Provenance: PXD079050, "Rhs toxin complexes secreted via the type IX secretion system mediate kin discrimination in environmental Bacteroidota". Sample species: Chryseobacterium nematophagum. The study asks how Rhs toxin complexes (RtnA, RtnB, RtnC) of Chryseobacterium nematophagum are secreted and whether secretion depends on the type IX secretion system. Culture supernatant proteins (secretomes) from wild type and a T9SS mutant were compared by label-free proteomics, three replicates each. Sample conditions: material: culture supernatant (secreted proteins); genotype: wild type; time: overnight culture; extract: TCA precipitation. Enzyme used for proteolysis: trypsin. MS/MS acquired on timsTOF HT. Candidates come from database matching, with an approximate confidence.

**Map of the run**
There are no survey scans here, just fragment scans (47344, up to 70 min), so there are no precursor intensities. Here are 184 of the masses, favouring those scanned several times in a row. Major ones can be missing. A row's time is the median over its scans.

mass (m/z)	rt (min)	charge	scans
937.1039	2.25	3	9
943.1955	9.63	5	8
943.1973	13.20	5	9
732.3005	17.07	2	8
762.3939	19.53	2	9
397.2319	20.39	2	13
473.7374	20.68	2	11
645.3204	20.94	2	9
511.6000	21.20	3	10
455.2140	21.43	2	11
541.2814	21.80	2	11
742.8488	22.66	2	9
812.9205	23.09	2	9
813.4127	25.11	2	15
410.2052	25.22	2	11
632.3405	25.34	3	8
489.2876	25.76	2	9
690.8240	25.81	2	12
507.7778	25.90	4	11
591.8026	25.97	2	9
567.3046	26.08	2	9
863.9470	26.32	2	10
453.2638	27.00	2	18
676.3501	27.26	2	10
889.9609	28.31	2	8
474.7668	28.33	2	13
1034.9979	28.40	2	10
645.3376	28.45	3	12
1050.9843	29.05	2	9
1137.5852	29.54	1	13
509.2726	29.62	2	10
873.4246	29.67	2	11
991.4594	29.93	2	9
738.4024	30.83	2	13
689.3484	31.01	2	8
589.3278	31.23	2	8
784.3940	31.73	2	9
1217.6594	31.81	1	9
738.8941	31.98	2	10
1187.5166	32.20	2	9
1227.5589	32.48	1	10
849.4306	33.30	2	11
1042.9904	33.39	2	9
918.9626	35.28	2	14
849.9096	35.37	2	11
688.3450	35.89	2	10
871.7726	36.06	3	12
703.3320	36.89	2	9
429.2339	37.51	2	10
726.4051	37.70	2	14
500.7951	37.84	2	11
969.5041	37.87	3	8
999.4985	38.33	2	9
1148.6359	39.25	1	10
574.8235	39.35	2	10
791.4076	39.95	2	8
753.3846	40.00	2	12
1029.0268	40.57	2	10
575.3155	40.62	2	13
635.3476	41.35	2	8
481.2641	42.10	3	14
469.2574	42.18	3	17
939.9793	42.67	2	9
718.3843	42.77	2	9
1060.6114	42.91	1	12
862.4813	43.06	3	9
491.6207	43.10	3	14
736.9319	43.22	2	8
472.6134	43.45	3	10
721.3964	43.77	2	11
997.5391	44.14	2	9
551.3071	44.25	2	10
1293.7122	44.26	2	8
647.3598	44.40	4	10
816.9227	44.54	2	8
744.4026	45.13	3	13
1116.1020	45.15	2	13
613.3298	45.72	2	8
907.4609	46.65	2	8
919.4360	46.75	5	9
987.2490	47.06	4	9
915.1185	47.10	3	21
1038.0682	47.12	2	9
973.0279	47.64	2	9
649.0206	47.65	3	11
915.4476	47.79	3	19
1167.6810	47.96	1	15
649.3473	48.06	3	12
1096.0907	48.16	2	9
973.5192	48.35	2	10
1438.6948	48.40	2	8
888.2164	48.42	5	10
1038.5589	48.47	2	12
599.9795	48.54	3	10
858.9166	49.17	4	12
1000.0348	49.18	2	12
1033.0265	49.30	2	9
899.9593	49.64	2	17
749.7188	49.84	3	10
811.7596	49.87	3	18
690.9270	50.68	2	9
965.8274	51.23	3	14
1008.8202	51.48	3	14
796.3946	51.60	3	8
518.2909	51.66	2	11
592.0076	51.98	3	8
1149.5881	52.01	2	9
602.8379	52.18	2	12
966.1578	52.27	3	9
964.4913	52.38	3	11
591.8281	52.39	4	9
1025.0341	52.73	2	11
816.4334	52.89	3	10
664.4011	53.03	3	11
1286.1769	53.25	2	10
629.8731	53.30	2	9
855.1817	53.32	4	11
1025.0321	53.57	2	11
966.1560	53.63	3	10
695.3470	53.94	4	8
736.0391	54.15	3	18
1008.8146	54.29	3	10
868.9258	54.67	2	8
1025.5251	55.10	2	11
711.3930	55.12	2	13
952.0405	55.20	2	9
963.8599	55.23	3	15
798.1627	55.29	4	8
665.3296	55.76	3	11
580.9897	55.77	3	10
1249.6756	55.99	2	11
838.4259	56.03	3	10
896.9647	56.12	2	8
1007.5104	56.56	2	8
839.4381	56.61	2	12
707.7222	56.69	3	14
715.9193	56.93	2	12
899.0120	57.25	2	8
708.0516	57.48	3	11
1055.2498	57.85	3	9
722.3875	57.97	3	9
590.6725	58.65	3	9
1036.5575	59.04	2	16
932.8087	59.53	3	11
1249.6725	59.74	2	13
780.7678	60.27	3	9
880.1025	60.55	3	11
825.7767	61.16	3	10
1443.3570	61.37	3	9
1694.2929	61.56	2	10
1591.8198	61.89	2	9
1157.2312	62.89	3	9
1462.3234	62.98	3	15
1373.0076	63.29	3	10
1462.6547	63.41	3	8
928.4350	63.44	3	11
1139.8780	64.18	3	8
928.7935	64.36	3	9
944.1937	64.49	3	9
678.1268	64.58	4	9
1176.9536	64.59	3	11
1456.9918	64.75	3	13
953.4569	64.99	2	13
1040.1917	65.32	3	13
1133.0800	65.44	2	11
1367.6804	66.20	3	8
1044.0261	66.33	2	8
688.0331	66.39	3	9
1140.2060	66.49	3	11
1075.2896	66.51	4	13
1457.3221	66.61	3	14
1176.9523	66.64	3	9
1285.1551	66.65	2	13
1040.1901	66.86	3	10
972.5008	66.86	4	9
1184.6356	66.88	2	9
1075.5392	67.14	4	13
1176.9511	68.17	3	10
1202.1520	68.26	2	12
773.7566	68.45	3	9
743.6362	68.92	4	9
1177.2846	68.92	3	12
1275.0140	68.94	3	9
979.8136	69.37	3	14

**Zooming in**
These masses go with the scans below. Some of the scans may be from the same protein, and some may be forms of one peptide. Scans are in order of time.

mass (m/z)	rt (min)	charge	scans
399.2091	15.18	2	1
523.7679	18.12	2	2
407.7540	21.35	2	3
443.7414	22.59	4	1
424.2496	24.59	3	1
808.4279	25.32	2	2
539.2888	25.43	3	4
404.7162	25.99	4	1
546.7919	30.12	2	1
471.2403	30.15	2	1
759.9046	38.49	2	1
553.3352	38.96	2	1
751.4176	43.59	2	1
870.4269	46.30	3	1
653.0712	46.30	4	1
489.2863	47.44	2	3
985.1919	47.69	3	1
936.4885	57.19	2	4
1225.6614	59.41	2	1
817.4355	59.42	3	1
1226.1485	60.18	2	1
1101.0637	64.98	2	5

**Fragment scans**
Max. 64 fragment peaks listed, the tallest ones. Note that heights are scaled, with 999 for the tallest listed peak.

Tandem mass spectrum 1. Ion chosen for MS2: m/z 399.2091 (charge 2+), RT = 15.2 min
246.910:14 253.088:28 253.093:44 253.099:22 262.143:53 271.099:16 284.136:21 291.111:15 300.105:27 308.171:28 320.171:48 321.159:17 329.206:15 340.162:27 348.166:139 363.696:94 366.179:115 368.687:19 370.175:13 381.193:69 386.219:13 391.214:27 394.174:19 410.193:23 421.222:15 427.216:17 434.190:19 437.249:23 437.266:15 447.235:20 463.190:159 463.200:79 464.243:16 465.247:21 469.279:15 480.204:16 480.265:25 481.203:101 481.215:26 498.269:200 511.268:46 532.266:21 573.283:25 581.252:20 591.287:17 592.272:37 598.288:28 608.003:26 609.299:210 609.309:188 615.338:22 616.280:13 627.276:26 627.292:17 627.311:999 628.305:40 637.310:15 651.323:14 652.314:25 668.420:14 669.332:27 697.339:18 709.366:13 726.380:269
Best match: AVEVHDK
Posterior probability: 85%
Protein: Small ribosomal subunit protein bS1 (D1631_12990, A0A3M7L991)
Ions assigned: 253.093 -> int(HD), 262.143 -> y2, 348.166 -> int(EVH-18), 363.696 -> y6^2, 366.179 -> int(EVH), 381.193 -> y3-18, 465.247 -> int(VEVH), 480.265 -> y4-18, 481.203 -> int(EVHD), 498.269 -> y4, 609.299 -> y5-18, 627.311 -> y5, 726.380 -> y6

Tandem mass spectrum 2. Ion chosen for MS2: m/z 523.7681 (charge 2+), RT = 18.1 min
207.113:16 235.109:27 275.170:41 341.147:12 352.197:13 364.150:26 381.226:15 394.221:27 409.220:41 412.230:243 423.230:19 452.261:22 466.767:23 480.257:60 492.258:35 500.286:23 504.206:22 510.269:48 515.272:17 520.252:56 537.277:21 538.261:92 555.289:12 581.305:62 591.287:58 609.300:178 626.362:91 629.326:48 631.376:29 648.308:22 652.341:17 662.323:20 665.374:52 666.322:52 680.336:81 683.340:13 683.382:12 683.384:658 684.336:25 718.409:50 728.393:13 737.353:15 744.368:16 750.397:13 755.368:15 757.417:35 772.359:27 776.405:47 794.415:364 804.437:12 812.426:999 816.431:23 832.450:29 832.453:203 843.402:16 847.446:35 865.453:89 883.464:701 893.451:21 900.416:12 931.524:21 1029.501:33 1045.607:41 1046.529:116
Best match: YAEGTIHAGK
Posterior probability: 99%
Protein: Small ribosomal subunit protein bS1 (D1631_12990, A0A3M7L991)
Ions assigned: 207.113 -> a2, 235.109 -> b2, 275.170 -> y3, 352.197 -> int(TIH), 364.150 -> b3, 394.221 -> y4-18, 409.220 -> int(GTIH), 412.230 -> y4, 504.206 -> b5-18, 626.362 -> y6, 665.374 -> y7-18, 683.384 -> y7, 744.368 -> a7, 772.359 -> b7, 794.415 -> y8-18, 812.426 -> y8, 843.402 -> b8, 865.453 -> y9-18, 883.464 -> y9, 900.416 -> b9, 1046.529 -> prec

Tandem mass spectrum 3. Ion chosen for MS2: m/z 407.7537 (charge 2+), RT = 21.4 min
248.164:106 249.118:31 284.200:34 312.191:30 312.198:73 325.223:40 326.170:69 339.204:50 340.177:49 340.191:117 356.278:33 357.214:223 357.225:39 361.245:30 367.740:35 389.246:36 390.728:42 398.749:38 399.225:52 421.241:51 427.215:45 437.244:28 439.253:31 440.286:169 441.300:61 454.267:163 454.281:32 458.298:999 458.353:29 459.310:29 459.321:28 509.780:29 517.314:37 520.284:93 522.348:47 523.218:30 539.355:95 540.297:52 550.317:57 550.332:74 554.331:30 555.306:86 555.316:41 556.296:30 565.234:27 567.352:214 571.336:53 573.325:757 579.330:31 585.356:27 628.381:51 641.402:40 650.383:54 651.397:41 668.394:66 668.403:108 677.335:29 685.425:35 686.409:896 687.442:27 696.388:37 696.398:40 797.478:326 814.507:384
Best match: unknown

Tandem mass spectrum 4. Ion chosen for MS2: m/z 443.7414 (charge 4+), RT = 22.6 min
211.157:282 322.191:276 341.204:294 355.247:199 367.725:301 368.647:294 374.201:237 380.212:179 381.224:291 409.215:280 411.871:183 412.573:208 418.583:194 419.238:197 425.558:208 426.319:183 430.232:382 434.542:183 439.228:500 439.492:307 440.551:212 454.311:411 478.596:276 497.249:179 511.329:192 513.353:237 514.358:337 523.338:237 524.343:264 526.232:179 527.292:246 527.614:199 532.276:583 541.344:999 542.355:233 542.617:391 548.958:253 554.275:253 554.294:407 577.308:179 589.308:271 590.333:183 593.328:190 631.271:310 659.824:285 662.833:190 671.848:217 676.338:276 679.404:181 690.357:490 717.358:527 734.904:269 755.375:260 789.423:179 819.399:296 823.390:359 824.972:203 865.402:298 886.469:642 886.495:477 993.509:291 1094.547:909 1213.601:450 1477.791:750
Best match: RVVVSHTGIFRDEEK
Posterior probability: 99%
Protein: Small ribosomal subunit protein bS1 (D1631_12990, A0A3M7L991)
Ions assigned: 355.247 -> b3, 381.224 -> b7-18^2, 426.319 -> a4, 439.492 -> prec-17^4, 454.311 -> b4, 497.249 -> y8^2, 513.353 -> a5, 523.338 -> b5-18, 541.344 -> b5, 542.617 -> b14^3, 659.824 -> y11^2, 676.338 -> y5, 823.390 -> y6, 993.509 -> y8, 1094.547 -> y9, 1213.601 -> y10-18

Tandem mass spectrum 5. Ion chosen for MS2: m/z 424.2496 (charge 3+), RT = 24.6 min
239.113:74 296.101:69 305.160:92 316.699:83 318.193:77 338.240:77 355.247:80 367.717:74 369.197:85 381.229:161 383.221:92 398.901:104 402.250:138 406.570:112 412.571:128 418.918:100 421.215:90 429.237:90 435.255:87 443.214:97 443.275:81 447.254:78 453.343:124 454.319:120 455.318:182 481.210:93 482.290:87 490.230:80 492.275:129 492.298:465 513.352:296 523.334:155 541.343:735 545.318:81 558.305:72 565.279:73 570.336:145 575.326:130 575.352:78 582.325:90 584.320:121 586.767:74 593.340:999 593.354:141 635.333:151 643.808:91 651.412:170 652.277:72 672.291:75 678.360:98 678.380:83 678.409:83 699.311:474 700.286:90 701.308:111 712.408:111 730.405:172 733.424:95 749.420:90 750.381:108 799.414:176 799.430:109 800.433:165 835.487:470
Relative to scan 4, the neutral mass is about 501.21 Da lighter. The peaks in common include that scan's b3, b4 and b5. Shifted by that mass: scan 4's y8 to 492.298 (y4 here), y9 to 593.340 (y5 here).
Best match: RVVVSHTGIFR
Posterior probability: 99%
Protein: Small ribosomal subunit protein bS1 (D1631_12990, A0A3M7L991)
Ions assigned: 305.160 -> y2-17, 355.247 -> b3, 381.229 -> b7-18^2, 454.319 -> b4, 492.298 -> y4, 513.352 -> a5, 523.334 -> b5-18, 541.343 -> b5, 575.326 -> y5-18, 593.340 -> y5, 678.409 -> b6, 730.405 -> y6, 799.414 -> y7-18

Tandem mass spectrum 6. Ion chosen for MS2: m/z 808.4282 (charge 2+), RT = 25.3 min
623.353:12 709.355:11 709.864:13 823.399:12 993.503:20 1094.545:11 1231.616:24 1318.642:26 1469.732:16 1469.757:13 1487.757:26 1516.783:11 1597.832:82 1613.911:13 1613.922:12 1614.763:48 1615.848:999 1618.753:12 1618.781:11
Against scan 4, this peptide measures about 156.09 Da lighter. The peaks in common include scan 4's y6, y8 and y9.
Best match: VVVSHTGIFRDEEK
Posterior probability: 90%
Protein: Small ribosomal subunit protein bS1 (D1631_12990, A0A3M7L991)
Ions assigned: 623.353 -> b6, 709.355 -> y12^2, 823.399 -> y6, 993.503 -> y8, 1094.545 -> y9, 1231.616 -> y10, 1318.642 -> y11, 1469.732 -> b13, 1516.783 -> y13, 1615.848 -> prec

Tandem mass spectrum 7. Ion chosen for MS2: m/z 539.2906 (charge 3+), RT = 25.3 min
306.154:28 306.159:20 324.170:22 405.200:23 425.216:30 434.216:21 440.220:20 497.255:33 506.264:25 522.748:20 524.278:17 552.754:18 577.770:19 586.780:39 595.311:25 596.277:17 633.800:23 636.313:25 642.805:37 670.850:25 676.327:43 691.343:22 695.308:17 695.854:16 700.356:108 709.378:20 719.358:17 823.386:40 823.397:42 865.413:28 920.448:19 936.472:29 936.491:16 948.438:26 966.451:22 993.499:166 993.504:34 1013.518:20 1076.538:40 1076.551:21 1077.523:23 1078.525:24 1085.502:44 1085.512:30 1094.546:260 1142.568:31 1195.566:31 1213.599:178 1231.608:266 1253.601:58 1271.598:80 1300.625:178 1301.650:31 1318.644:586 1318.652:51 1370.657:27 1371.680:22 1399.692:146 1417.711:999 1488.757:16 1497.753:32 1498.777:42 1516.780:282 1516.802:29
Same neutral mass as scan 6, in a different charge state and at about the same time. The peaks in common include that scan's y6, y8, y9, y10, y11 and y13.
Best match: VVVSHTGIFRDEEK
Posterior probability: 99%
Protein: Small ribosomal subunit protein bS1 (D1631_12990, A0A3M7L991)
Ions assigned: 306.159 -> int(VSH-18), 324.170 -> int(VSH), 405.200 -> y3, 425.216 -> int(VSHT), 440.220 -> y11^3, 497.255 -> y8^2, 506.264 -> y13^3, 670.850 -> b12^2, 676.327 -> y5, 700.356 -> y12-18^2, 823.397 -> y6, 936.472 -> y7, 993.499 -> y8, 1076.538 -> y9-18, 1077.523 -> y9-17, 1078.525 -> y9-17 iso1, 1094.546 -> y9, 1213.599 -> y10-18, 1231.608 -> y10, 1300.625 -> y11-18, 1318.644 -> y11, 1399.692 -> y12-18, 1417.711 -> y12, 1498.777 -> y13-18, 1516.780 -> y13

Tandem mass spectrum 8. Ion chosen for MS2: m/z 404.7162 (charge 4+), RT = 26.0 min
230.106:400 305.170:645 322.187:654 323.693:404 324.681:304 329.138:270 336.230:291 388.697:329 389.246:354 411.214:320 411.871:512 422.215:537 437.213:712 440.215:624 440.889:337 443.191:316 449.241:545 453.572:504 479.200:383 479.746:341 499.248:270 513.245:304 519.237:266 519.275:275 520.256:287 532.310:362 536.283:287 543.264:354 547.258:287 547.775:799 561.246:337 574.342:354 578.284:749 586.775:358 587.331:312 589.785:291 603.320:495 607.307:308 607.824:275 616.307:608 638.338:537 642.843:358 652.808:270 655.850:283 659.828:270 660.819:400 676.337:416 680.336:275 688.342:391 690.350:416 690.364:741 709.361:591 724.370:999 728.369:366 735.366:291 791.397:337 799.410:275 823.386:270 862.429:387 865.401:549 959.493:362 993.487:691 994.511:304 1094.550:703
Same neutral mass as scan 6, in a different charge state. The peaks in common include that scan's y6, y8, y9 and y12^2.
Best match: VVVSHTGIFRDEEK
Posterior probability: 99%
Protein: Small ribosomal subunit protein bS1 (D1631_12990, A0A3M7L991)
Ions assigned: 411.214 -> y10^3, 440.215 -> y11^3, 547.775 -> y9^2, 607.307 -> y10-18^2, 616.307 -> y10^2, 659.828 -> y11^2, 676.337 -> y5, 709.361 -> y12^2, 735.366 -> b13^2, 823.386 -> y6, 993.487 -> y8, 1094.550 -> y9

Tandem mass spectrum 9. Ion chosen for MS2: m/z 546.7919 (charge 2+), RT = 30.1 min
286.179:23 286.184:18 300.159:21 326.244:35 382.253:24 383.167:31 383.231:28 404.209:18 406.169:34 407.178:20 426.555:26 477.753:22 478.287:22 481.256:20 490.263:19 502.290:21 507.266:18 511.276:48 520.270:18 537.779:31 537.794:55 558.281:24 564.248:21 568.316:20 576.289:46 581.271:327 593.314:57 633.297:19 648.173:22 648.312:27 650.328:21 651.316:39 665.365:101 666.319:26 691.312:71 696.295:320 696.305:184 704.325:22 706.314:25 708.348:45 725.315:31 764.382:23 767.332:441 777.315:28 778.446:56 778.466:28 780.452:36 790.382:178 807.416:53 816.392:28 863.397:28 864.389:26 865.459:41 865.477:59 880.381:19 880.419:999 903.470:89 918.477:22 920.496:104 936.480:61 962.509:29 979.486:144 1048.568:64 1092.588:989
Best match: IVLADYQDR
Posterior probability: 99%
Protein: Gliding motility protein (D1632_13405, A0A3M7LAW6)
Ions assigned: 326.244 -> b3, 537.779 -> prec-18^2, 564.248 -> y4-17, 581.271 -> y4, 696.295 -> y5, 767.332 -> y6, 863.397 -> y7-17, 880.419 -> y7, 979.486 -> y8

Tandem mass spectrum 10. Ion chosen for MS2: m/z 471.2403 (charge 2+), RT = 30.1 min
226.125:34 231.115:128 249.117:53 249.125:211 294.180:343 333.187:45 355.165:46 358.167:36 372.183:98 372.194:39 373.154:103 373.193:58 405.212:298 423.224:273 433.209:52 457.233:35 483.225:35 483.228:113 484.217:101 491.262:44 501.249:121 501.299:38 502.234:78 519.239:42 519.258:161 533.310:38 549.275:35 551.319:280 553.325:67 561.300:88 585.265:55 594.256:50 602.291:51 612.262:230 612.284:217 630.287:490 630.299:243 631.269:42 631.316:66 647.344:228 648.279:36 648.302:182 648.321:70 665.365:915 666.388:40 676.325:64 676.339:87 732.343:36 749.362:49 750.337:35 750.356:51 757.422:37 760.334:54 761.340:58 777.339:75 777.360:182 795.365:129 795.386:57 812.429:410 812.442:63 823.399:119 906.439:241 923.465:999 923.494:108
Best match: EFNKEFK
Posterior probability: 99%
Protein: Small ribosomal subunit protein bS1 (D1631_12990, A0A3M7L991)
Ions assigned: 249.125 -> a2, 294.180 -> y2, 333.187 -> y5^2, 373.154 -> b3-18, 405.212 -> y3-18, 423.224 -> y3, 491.262 -> a4, 501.249 -> b4-18, 502.234 -> b4-17, 519.258 -> b4, 533.310 -> y4-18, 551.319 -> y4, 630.287 -> b5-18, 631.269 -> b5-17, 647.344 -> y5-18, 648.302 -> b5, 665.365 -> y5, 777.360 -> b6-18, 795.365 -> b6, 812.429 -> y6

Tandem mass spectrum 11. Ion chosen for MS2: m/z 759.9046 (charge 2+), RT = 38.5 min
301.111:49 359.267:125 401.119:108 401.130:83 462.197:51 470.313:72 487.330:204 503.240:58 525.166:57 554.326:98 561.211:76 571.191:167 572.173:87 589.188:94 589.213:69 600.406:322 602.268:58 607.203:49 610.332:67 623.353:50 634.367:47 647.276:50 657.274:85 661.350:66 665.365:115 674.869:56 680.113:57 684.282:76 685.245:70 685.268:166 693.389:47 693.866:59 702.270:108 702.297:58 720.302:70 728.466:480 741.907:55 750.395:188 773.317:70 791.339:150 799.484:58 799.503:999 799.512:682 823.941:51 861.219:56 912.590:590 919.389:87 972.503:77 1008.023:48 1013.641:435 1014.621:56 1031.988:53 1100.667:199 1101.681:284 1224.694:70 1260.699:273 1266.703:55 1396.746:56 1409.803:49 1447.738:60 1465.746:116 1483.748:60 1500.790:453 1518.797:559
Best match: NGSC[+57.0215]STIAQLQLVK
Posterior probability: 99%
Protein: Gliding motility protein (D1632_13405, A0A3M7LAW6)
Ions assigned: 359.267 -> y3, 401.119 -> b4-18, 487.330 -> y4, 589.213 -> b6-18, 600.406 -> y5, 607.203 -> b6, 665.365 -> y12-18^2, 693.866 -> y13-18^2, 702.297 -> b7-18, 720.302 -> b7, 728.466 -> y6, 773.317 -> b8-18, 791.339 -> b8, 799.503 -> y7, 912.590 -> y8, 919.389 -> b9, 1013.641 -> y9, 1100.667 -> y10, 1260.699 -> y11, 1518.797 -> prec

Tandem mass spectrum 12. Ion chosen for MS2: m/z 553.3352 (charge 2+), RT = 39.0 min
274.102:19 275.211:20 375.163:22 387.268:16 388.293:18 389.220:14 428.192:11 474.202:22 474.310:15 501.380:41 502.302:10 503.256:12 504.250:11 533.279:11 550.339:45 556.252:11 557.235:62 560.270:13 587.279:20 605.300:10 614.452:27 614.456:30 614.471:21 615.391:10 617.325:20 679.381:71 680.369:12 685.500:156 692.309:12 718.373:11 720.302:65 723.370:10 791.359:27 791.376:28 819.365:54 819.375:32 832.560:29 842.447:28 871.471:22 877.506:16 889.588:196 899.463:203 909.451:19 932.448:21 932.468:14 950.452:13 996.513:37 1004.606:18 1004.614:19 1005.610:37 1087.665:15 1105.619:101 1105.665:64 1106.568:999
Best match: TDGFALLLKK
Posterior probability: 99%
Protein: Gliding motility protein (D1632_13405, A0A3M7LAW6)
Ions assigned: 274.102 -> b3, 275.211 -> y2, 388.293 -> y3, 389.220 -> int(GFAL), 474.202 -> b5-18, 501.380 -> y4, 587.279 -> b6-18, 605.300 -> b6, 614.456 -> y5, 685.500 -> y6, 718.373 -> b7, 832.560 -> y7, 889.588 -> y8, 1004.614 -> y9, 1105.665 -> prec

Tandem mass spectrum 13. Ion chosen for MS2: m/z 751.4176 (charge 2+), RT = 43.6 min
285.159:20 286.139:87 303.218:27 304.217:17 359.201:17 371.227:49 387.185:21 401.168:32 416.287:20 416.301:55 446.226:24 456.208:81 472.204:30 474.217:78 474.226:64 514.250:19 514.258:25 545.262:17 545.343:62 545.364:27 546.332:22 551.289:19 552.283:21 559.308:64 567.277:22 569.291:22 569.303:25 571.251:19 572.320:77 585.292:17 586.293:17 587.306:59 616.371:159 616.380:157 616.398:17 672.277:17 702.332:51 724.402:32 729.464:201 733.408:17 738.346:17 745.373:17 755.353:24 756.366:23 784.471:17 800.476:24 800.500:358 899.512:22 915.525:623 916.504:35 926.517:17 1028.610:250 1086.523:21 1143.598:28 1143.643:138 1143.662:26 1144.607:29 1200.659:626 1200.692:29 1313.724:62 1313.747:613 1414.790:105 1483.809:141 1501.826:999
Best match: STLGDIDALAELKR
Posterior probability: 99%
Protein: Small ribosomal subunit protein bS1 (D1631_12990, A0A3M7L991)
Ions assigned: 286.139 -> int(LGD), 303.218 -> y2, 371.227 -> int(ELK), 387.185 -> int(TLGD), 401.168 -> int(GDID), 416.301 -> y3, 446.226 -> a5, 456.208 -> b5-18, 474.217 -> b5, 545.343 -> y4, 559.308 -> a6, 569.291 -> b6-18, 572.320 -> y10^2, 587.306 -> b6, 616.380 -> y5, 702.332 -> b7, 729.464 -> y6, 755.353 -> b8-18, 800.500 -> y7, 915.525 -> y8, 1028.610 -> y9, 1086.523 -> b11, 1143.643 -> y10, 1200.659 -> y11, 1313.747 -> y12, 1414.790 -> y13, 1501.826 -> prec

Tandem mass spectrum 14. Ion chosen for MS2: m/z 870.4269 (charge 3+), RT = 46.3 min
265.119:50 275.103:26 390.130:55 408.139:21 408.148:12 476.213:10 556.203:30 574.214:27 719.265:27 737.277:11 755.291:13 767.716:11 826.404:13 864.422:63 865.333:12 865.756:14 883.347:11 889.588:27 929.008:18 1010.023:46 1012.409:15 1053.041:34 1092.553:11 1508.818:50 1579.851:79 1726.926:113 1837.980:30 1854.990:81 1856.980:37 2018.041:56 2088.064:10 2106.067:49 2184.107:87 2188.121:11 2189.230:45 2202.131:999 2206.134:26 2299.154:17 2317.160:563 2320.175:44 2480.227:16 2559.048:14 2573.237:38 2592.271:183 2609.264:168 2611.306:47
Best match: EYDPSYQFAC[+57.0215]DKTDGFALLLKK
Posterior probability: 90%
Protein: Gliding motility protein (D1632_13405, A0A3M7LAW6)
Ions assigned: 265.119 -> a2, 275.103 -> b2-18, 390.130 -> b3-18, 408.139 -> b3, 476.213 -> int(PSYQ), 574.214 -> b5-18, 737.277 -> b6-18, 755.291 -> b6, 864.422 -> prec-18^3, 865.333 -> b7-18, 883.347 -> b7, 889.588 -> y8, 1012.409 -> b8-18, 1053.041 -> y18^2, 1092.553 -> y19-18^2, 1508.818 -> y13, 1579.851 -> y14, 1726.926 -> y15, 1854.990 -> y16, 2018.041 -> y17, 2088.064 -> y18-17, 2184.107 -> y19-18, 2202.131 -> y19, 2299.154 -> y20-18, 2317.160 -> y20, 2480.227 -> y21, 2609.264 -> prec

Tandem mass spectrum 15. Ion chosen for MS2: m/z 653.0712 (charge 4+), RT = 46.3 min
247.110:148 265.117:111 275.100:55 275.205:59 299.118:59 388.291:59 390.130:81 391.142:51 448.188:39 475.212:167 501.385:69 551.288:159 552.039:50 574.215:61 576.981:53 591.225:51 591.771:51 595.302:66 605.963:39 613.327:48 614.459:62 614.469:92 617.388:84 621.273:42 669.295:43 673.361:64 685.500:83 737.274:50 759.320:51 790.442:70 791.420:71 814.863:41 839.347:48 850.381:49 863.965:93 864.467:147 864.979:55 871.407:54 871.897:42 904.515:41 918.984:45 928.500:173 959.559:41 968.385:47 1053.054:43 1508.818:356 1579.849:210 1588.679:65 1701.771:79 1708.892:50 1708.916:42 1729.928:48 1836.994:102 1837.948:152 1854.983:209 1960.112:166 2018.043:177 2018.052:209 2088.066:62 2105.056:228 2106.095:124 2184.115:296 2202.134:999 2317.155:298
Same neutral mass as scan 14, in a different charge state and at about the same time. The peaks in common include that scan's y13, y14, y16, y17, y18^2, y19 and y20.
Best match: EYDPSYQFAC[+57.0215]DKTDGFALLLKK
Posterior probability: 99%
Protein: Gliding motility protein (D1632_13405, A0A3M7LAW6)
Ions assigned: 265.117 -> a2, 275.100 -> b2-18, 275.205 -> y2, 388.291 -> y3, 390.130 -> b3-18, 501.385 -> y4, 551.288 -> y19^4, 574.215 -> b5-18, 614.459 -> y5, 617.388 -> y11^2, 673.361 -> y17^3, 685.500 -> y6, 737.274 -> b6-18, 790.442 -> y14^2, 863.965 -> y15^2, 864.467 -> y15^2 iso1, 918.984 -> y16-18^2, 1053.054 -> y18^2, 1508.818 -> y13, 1579.849 -> y14, 1708.916 -> y15-18, 1836.994 -> y16-18, 1837.948 -> y16-17, 1854.983 -> y16, 2018.043 -> y17, 2088.066 -> y18-17, 2105.056 -> y18, 2184.115 -> y19-18, 2202.134 -> y19, 2317.155 -> y20

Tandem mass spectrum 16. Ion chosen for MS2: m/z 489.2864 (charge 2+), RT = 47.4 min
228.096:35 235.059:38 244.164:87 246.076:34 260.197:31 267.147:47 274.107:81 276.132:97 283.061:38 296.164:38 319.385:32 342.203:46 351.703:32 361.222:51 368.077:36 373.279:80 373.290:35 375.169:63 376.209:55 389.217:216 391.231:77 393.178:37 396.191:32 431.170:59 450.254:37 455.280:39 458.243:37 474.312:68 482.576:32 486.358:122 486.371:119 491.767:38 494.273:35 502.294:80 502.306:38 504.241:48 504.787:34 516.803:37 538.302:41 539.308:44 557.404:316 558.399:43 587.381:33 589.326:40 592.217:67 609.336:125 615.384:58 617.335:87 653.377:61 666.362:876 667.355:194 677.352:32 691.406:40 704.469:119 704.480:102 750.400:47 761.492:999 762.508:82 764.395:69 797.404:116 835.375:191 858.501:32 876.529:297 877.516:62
Against scan 12, this peptide measures about 128.10 Da lighter. The peaks in common include scan 12's b3. Shifted by that mass: that scan's y3 to 260.197 (y2 here), y4 to 373.279 (y3 here), y5 to 486.371 (y4 here), y6 to 557.404 (y5 here), y7 to 704.469 (y6 here).
Best match: TDGFALLLK
Posterior probability: 99%
Protein: Gliding motility protein (D1632_13405, A0A3M7LAW6)
Ions assigned: 260.197 -> y2, 274.107 -> b3, 373.279 -> y3, 389.217 -> int(GFAL), 486.371 -> y4, 557.404 -> y5, 704.469 -> y6, 761.492 -> y7, 858.501 -> y8-18, 876.529 -> y8

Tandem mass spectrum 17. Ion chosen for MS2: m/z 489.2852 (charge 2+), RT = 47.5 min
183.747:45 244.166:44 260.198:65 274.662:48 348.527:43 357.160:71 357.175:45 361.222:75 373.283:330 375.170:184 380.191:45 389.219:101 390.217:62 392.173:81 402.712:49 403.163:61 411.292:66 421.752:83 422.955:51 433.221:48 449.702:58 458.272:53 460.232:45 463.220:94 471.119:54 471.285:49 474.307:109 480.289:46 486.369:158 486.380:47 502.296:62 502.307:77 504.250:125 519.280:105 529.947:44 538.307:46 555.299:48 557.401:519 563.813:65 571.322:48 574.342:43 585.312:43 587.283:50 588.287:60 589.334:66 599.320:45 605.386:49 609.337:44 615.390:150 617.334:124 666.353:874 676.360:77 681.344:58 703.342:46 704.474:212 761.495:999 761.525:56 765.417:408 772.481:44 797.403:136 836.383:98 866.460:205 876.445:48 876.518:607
The same precursor as scan 16 and at about the same time. Recurring here: scan 16's y2, y3, y4, y5, y6, y7 and y8.
Best match: TDGFALLLK
Posterior probability: 99%
Protein: Gliding motility protein (D1632_13405, A0A3M7LAW6)
Ions assigned: 260.198 -> y2, 373.283 -> y3, 389.219 -> int(GFAL), 403.163 -> b4-18, 480.289 -> prec-18^2, 486.369 -> y4, 557.401 -> y5, 587.283 -> b6-18, 704.474 -> y6, 761.495 -> y7, 876.518 -> y8
Probably mixed in: LTVFDISGK, 2+, precursor 490.27. Ions: 519.280 -> y5, 666.353 -> y6, 765.417 -> y7, 866.460 -> y8

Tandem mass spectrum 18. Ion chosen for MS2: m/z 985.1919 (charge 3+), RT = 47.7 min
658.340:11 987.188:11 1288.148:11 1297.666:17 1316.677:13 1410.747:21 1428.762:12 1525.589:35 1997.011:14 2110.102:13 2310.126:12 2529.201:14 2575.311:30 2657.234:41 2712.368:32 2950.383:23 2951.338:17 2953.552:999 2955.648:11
Best match: IKHPSEFC[+57.0215]AVGDKLDVTVLELDIQAR
Posterior probability: 60%
Protein: Small ribosomal subunit protein bS1 (D1631_12990, A0A3M7L991), if the peptide is right
Ions assigned: 1288.148 -> y23^2, 1997.011 -> b18, 2110.102 -> b19, 2575.311 -> y23, 2712.368 -> y24, 2953.552 -> prec

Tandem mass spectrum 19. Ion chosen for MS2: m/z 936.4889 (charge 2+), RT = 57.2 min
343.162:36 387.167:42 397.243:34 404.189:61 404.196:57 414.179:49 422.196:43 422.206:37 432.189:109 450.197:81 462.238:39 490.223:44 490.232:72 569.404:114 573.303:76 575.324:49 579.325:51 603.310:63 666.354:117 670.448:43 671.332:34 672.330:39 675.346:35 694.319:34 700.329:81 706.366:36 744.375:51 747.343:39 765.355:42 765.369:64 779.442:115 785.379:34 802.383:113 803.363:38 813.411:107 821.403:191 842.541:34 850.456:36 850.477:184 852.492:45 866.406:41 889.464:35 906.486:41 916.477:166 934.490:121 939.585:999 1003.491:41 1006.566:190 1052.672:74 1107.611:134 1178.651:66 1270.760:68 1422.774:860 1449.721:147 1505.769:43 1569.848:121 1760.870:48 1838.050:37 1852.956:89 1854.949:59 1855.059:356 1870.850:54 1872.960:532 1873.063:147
Best match: GGTSFPFATGVALSTGFVR
Posterior probability: 99%
Protein: Gliding motility protein (D1632_13405, A0A3M7LAW6)
Ions assigned: 422.206 -> a5, 432.189 -> b5-18, 450.197 -> b5, 573.303 -> int(PFATGV), 579.325 -> y5, 666.354 -> y6, 694.319 -> b7, 747.343 -> b8-18, 765.355 -> b8, 779.442 -> y7, 850.477 -> y8, 866.406 -> b9, 1006.566 -> y10, 1107.611 -> y11, 1178.651 -> y12, 1422.774 -> y14, 1569.848 -> y15

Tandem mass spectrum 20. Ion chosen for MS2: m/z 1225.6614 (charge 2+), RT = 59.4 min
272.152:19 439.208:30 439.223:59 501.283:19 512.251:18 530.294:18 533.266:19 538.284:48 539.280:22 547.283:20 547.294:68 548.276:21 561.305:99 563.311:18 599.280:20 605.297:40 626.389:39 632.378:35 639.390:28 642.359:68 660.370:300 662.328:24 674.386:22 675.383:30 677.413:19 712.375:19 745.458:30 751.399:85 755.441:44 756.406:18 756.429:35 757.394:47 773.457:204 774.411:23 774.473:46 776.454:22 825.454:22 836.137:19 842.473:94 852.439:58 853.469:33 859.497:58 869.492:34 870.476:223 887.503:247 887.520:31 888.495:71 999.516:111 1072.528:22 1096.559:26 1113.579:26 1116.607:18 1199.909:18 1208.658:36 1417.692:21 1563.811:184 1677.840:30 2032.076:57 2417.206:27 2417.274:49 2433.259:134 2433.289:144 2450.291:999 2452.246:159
Best match: VFTAQLLNPELPQFTNVVYEK
Posterior probability: 99%
Protein: Gliding motility protein (D1632_13405, A0A3M7LAW6)
Ions assigned: 439.223 -> y3, 538.284 -> y4, 547.283 -> b5, 632.378 -> a6, 642.359 -> b6-18, 660.370 -> b6, 745.458 -> a7, 751.399 -> y6, 755.441 -> b7-18, 756.429 -> b7-17, 773.457 -> b7, 852.439 -> y7, 869.492 -> b8-18, 870.476 -> b8-17, 887.503 -> b8, 999.516 -> y8, 1096.559 -> b10-17, 1113.579 -> b10, 1208.658 -> b11-18, 1563.811 -> y13, 1677.840 -> y14, 2032.076 -> y17, 2450.291 -> prec

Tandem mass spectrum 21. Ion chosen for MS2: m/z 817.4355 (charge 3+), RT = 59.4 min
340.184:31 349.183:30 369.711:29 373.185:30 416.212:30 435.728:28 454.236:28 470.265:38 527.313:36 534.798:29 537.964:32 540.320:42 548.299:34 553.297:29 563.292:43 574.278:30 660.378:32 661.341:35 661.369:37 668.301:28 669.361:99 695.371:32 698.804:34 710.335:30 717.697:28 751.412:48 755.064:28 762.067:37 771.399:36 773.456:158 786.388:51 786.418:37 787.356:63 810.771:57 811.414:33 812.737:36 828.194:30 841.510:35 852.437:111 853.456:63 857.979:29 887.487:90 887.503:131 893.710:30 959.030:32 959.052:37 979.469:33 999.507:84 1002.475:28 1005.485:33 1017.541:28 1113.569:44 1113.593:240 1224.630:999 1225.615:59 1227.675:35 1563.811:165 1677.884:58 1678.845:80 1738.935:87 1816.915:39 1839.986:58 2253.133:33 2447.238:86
Same neutral mass as scan 20, in a different charge state and at about the same time. The peaks in common include that scan's b6, b7, b8, b10, y6, y7, y8 and y13.
Best match: VFTAQLLNPELPQFTNVVYEK
Posterior probability: 90%
Protein: Gliding motility protein (D1632_13405, A0A3M7LAW6)
Ions assigned: 660.378 -> b6, 669.361 -> y11^2, 751.412 -> y6, 773.456 -> b7, 852.437 -> y7, 887.503 -> b8, 999.507 -> y8, 1113.593 -> b10, 1224.630 -> y10, 1563.811 -> y13

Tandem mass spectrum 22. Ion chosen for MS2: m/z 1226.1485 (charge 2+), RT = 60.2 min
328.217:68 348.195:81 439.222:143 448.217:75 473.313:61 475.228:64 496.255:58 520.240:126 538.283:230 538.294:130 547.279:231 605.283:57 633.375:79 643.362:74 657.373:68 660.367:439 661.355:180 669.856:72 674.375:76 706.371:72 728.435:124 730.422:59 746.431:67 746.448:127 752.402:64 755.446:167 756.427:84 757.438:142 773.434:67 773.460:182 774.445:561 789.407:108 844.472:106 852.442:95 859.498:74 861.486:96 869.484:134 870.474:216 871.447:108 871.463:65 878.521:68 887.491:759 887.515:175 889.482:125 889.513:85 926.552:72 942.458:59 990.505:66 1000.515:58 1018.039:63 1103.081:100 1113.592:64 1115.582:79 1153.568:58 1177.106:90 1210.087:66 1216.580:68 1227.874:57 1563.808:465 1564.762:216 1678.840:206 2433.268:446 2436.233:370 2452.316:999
Against scan 20, the neutral mass is about 0.97 Da heavier. The peaks in common include that scan's b5, b6, b7, b8, b10, y3, y4 and y7. Moved by the same mass: scan 20's y13 to 1564.762, y14 to 1678.840.
Best match: VFTAQLLNPELPQ[+0.9840]FTNVVYEK
Posterior probability: 75%
Other contenders: VFTAQLLNPELPQFTNVVYEK via the M+1 peak - 20%
The 1 Da shift has two readings: isotope or deamidation.
Protein: Gliding motility protein (D1632_13405, A0A3M7LAW6)
Ions assigned for the first candidate: 348.195 -> b3, 439.222 -> y3, 448.217 -> int(FTAQ), 538.283 -> y4, 547.279 -> b5, 660.367 -> b6, 669.856 -> y11^2, 755.446 -> b7-18, 756.427 -> b7-17, 773.460 -> b7, 852.442 -> y7, 859.498 -> a8, 869.484 -> b8-18, 870.474 -> b8-17, 887.491 -> b8, 1103.081 -> y19^2, 1113.592 -> b10, 1564.762 -> y13, 1678.840 -> y14

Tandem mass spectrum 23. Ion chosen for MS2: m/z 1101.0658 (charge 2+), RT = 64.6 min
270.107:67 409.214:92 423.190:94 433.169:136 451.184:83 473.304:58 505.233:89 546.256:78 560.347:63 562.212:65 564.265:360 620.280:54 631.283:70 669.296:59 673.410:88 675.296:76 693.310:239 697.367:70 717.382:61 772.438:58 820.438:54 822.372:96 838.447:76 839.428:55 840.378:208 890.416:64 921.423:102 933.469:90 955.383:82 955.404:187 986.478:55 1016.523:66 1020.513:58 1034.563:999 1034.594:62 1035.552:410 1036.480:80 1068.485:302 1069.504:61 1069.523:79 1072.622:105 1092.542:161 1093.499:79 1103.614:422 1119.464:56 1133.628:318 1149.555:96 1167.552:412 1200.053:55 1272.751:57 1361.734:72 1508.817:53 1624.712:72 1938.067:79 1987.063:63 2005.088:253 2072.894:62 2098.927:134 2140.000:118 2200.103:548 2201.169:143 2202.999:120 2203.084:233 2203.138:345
Best match: DATYIEFDLVPVTNTISFR
Posterior probability: 99%
Protein: Gliding motility protein (D1632_13405, A0A3M7LAW6)
Ions assigned: 270.107 -> b3-18, 409.214 -> y3, 423.190 -> a4, 433.169 -> b4-18, 451.184 -> b4, 546.256 -> b5-18, 564.265 -> b5, 675.296 -> b6-18, 693.310 -> b6, 820.438 -> y7-18, 822.372 -> b7-18, 838.447 -> y7, 840.378 -> b7, 955.404 -> b8, 1034.563 -> y9, 1068.485 -> b9, 1092.542 -> prec-17^2, 1133.628 -> y10, 1149.555 -> b10-18, 1167.552 -> b10, 1361.734 -> y12, 1508.817 -> y13

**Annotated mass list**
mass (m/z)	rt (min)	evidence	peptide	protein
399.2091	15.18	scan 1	AVEVHDK	Small ribosomal subunit protein bS1 (A0A3M7L991)
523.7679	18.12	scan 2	YAEGTIHAGK	Small ribosomal subunit protein bS1 (A0A3M7L991)
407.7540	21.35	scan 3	not assigned	-
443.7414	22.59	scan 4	RVVVSHTGIFRDEEK	Small ribosomal subunit protein bS1 (A0A3M7L991)
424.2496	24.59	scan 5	RVVVSHTGIFR	Small ribosomal subunit protein bS1 (A0A3M7L991)
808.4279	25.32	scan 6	VVVSHTGIFRDEEK	Small ribosomal subunit protein bS1 (A0A3M7L991)
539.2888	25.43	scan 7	VVVSHTGIFRDEEK	Small ribosomal subunit protein bS1 (A0A3M7L991)
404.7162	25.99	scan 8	VVVSHTGIFRDEEK	Small ribosomal subunit protein bS1 (A0A3M7L991)
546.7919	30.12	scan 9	IVLADYQDR	Gliding motility protein (A0A3M7LAW6)
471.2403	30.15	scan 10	EFNKEFK	Small ribosomal subunit protein bS1 (A0A3M7L991)
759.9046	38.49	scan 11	NGSC[+57.0215]STIAQLQLVK	Gliding motility protein (A0A3M7LAW6)
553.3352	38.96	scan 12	TDGFALLLKK	Gliding motility protein (A0A3M7LAW6)
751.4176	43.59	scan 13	STLGDIDALAELKR	Small ribosomal subunit protein bS1 (A0A3M7L991)
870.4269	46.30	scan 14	EYDPSYQFAC[+57.0215]DKTDGFALLLKK	Gliding motility protein (A0A3M7LAW6)
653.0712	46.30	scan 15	EYDPSYQFAC[+57.0215]DKTDGFALLLKK	Gliding motility protein (A0A3M7LAW6)
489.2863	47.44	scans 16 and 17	TDGFALLLK	Gliding motility protein (A0A3M7LAW6)
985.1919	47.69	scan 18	IKHPSEFC[+57.0215]AVGDKLDVTVLELDIQAR (uncertain)	Small ribosomal subunit protein bS1 (A0A3M7L991), if the peptide is right
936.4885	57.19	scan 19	GGTSFPFATGVALSTGFVR	Gliding motility protein (A0A3M7LAW6)
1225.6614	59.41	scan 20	VFTAQLLNPELPQFTNVVYEK	Gliding motility protein (A0A3M7LAW6)
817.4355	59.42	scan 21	VFTAQLLNPELPQFTNVVYEK	Gliding motility protein (A0A3M7LAW6)
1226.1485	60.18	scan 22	VFTAQLLNPELPQ[+0.9840]FTNVVYEK (uncertain)	Gliding motility protein (A0A3M7LAW6)
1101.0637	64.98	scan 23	DATYIEFDLVPVTNTISFR	Gliding motility protein (A0A3M7LAW6)

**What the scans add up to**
- Scans 1, 2, 4, 5, 6, 7, 8, 10 and 13: 7 peptides of Small ribosomal subunit protein bS1 (D1631_12990, A0A3M7L991). These scans cover residues 479-495, 535-556 and 576-589 of its 595 residues. Scan 18 may belong here too.
- Scans 9, 11, 12, 14, 15, 16, 17, 19, 20, 21, 22 and 23: 8 peptides of Gliding motility protein (D1632_13405, A0A3M7LAW6). These scans cover residues 104-122, 157-175, 182-203, 279-287, 460-473 and 1026-1046 of its 1199 residues.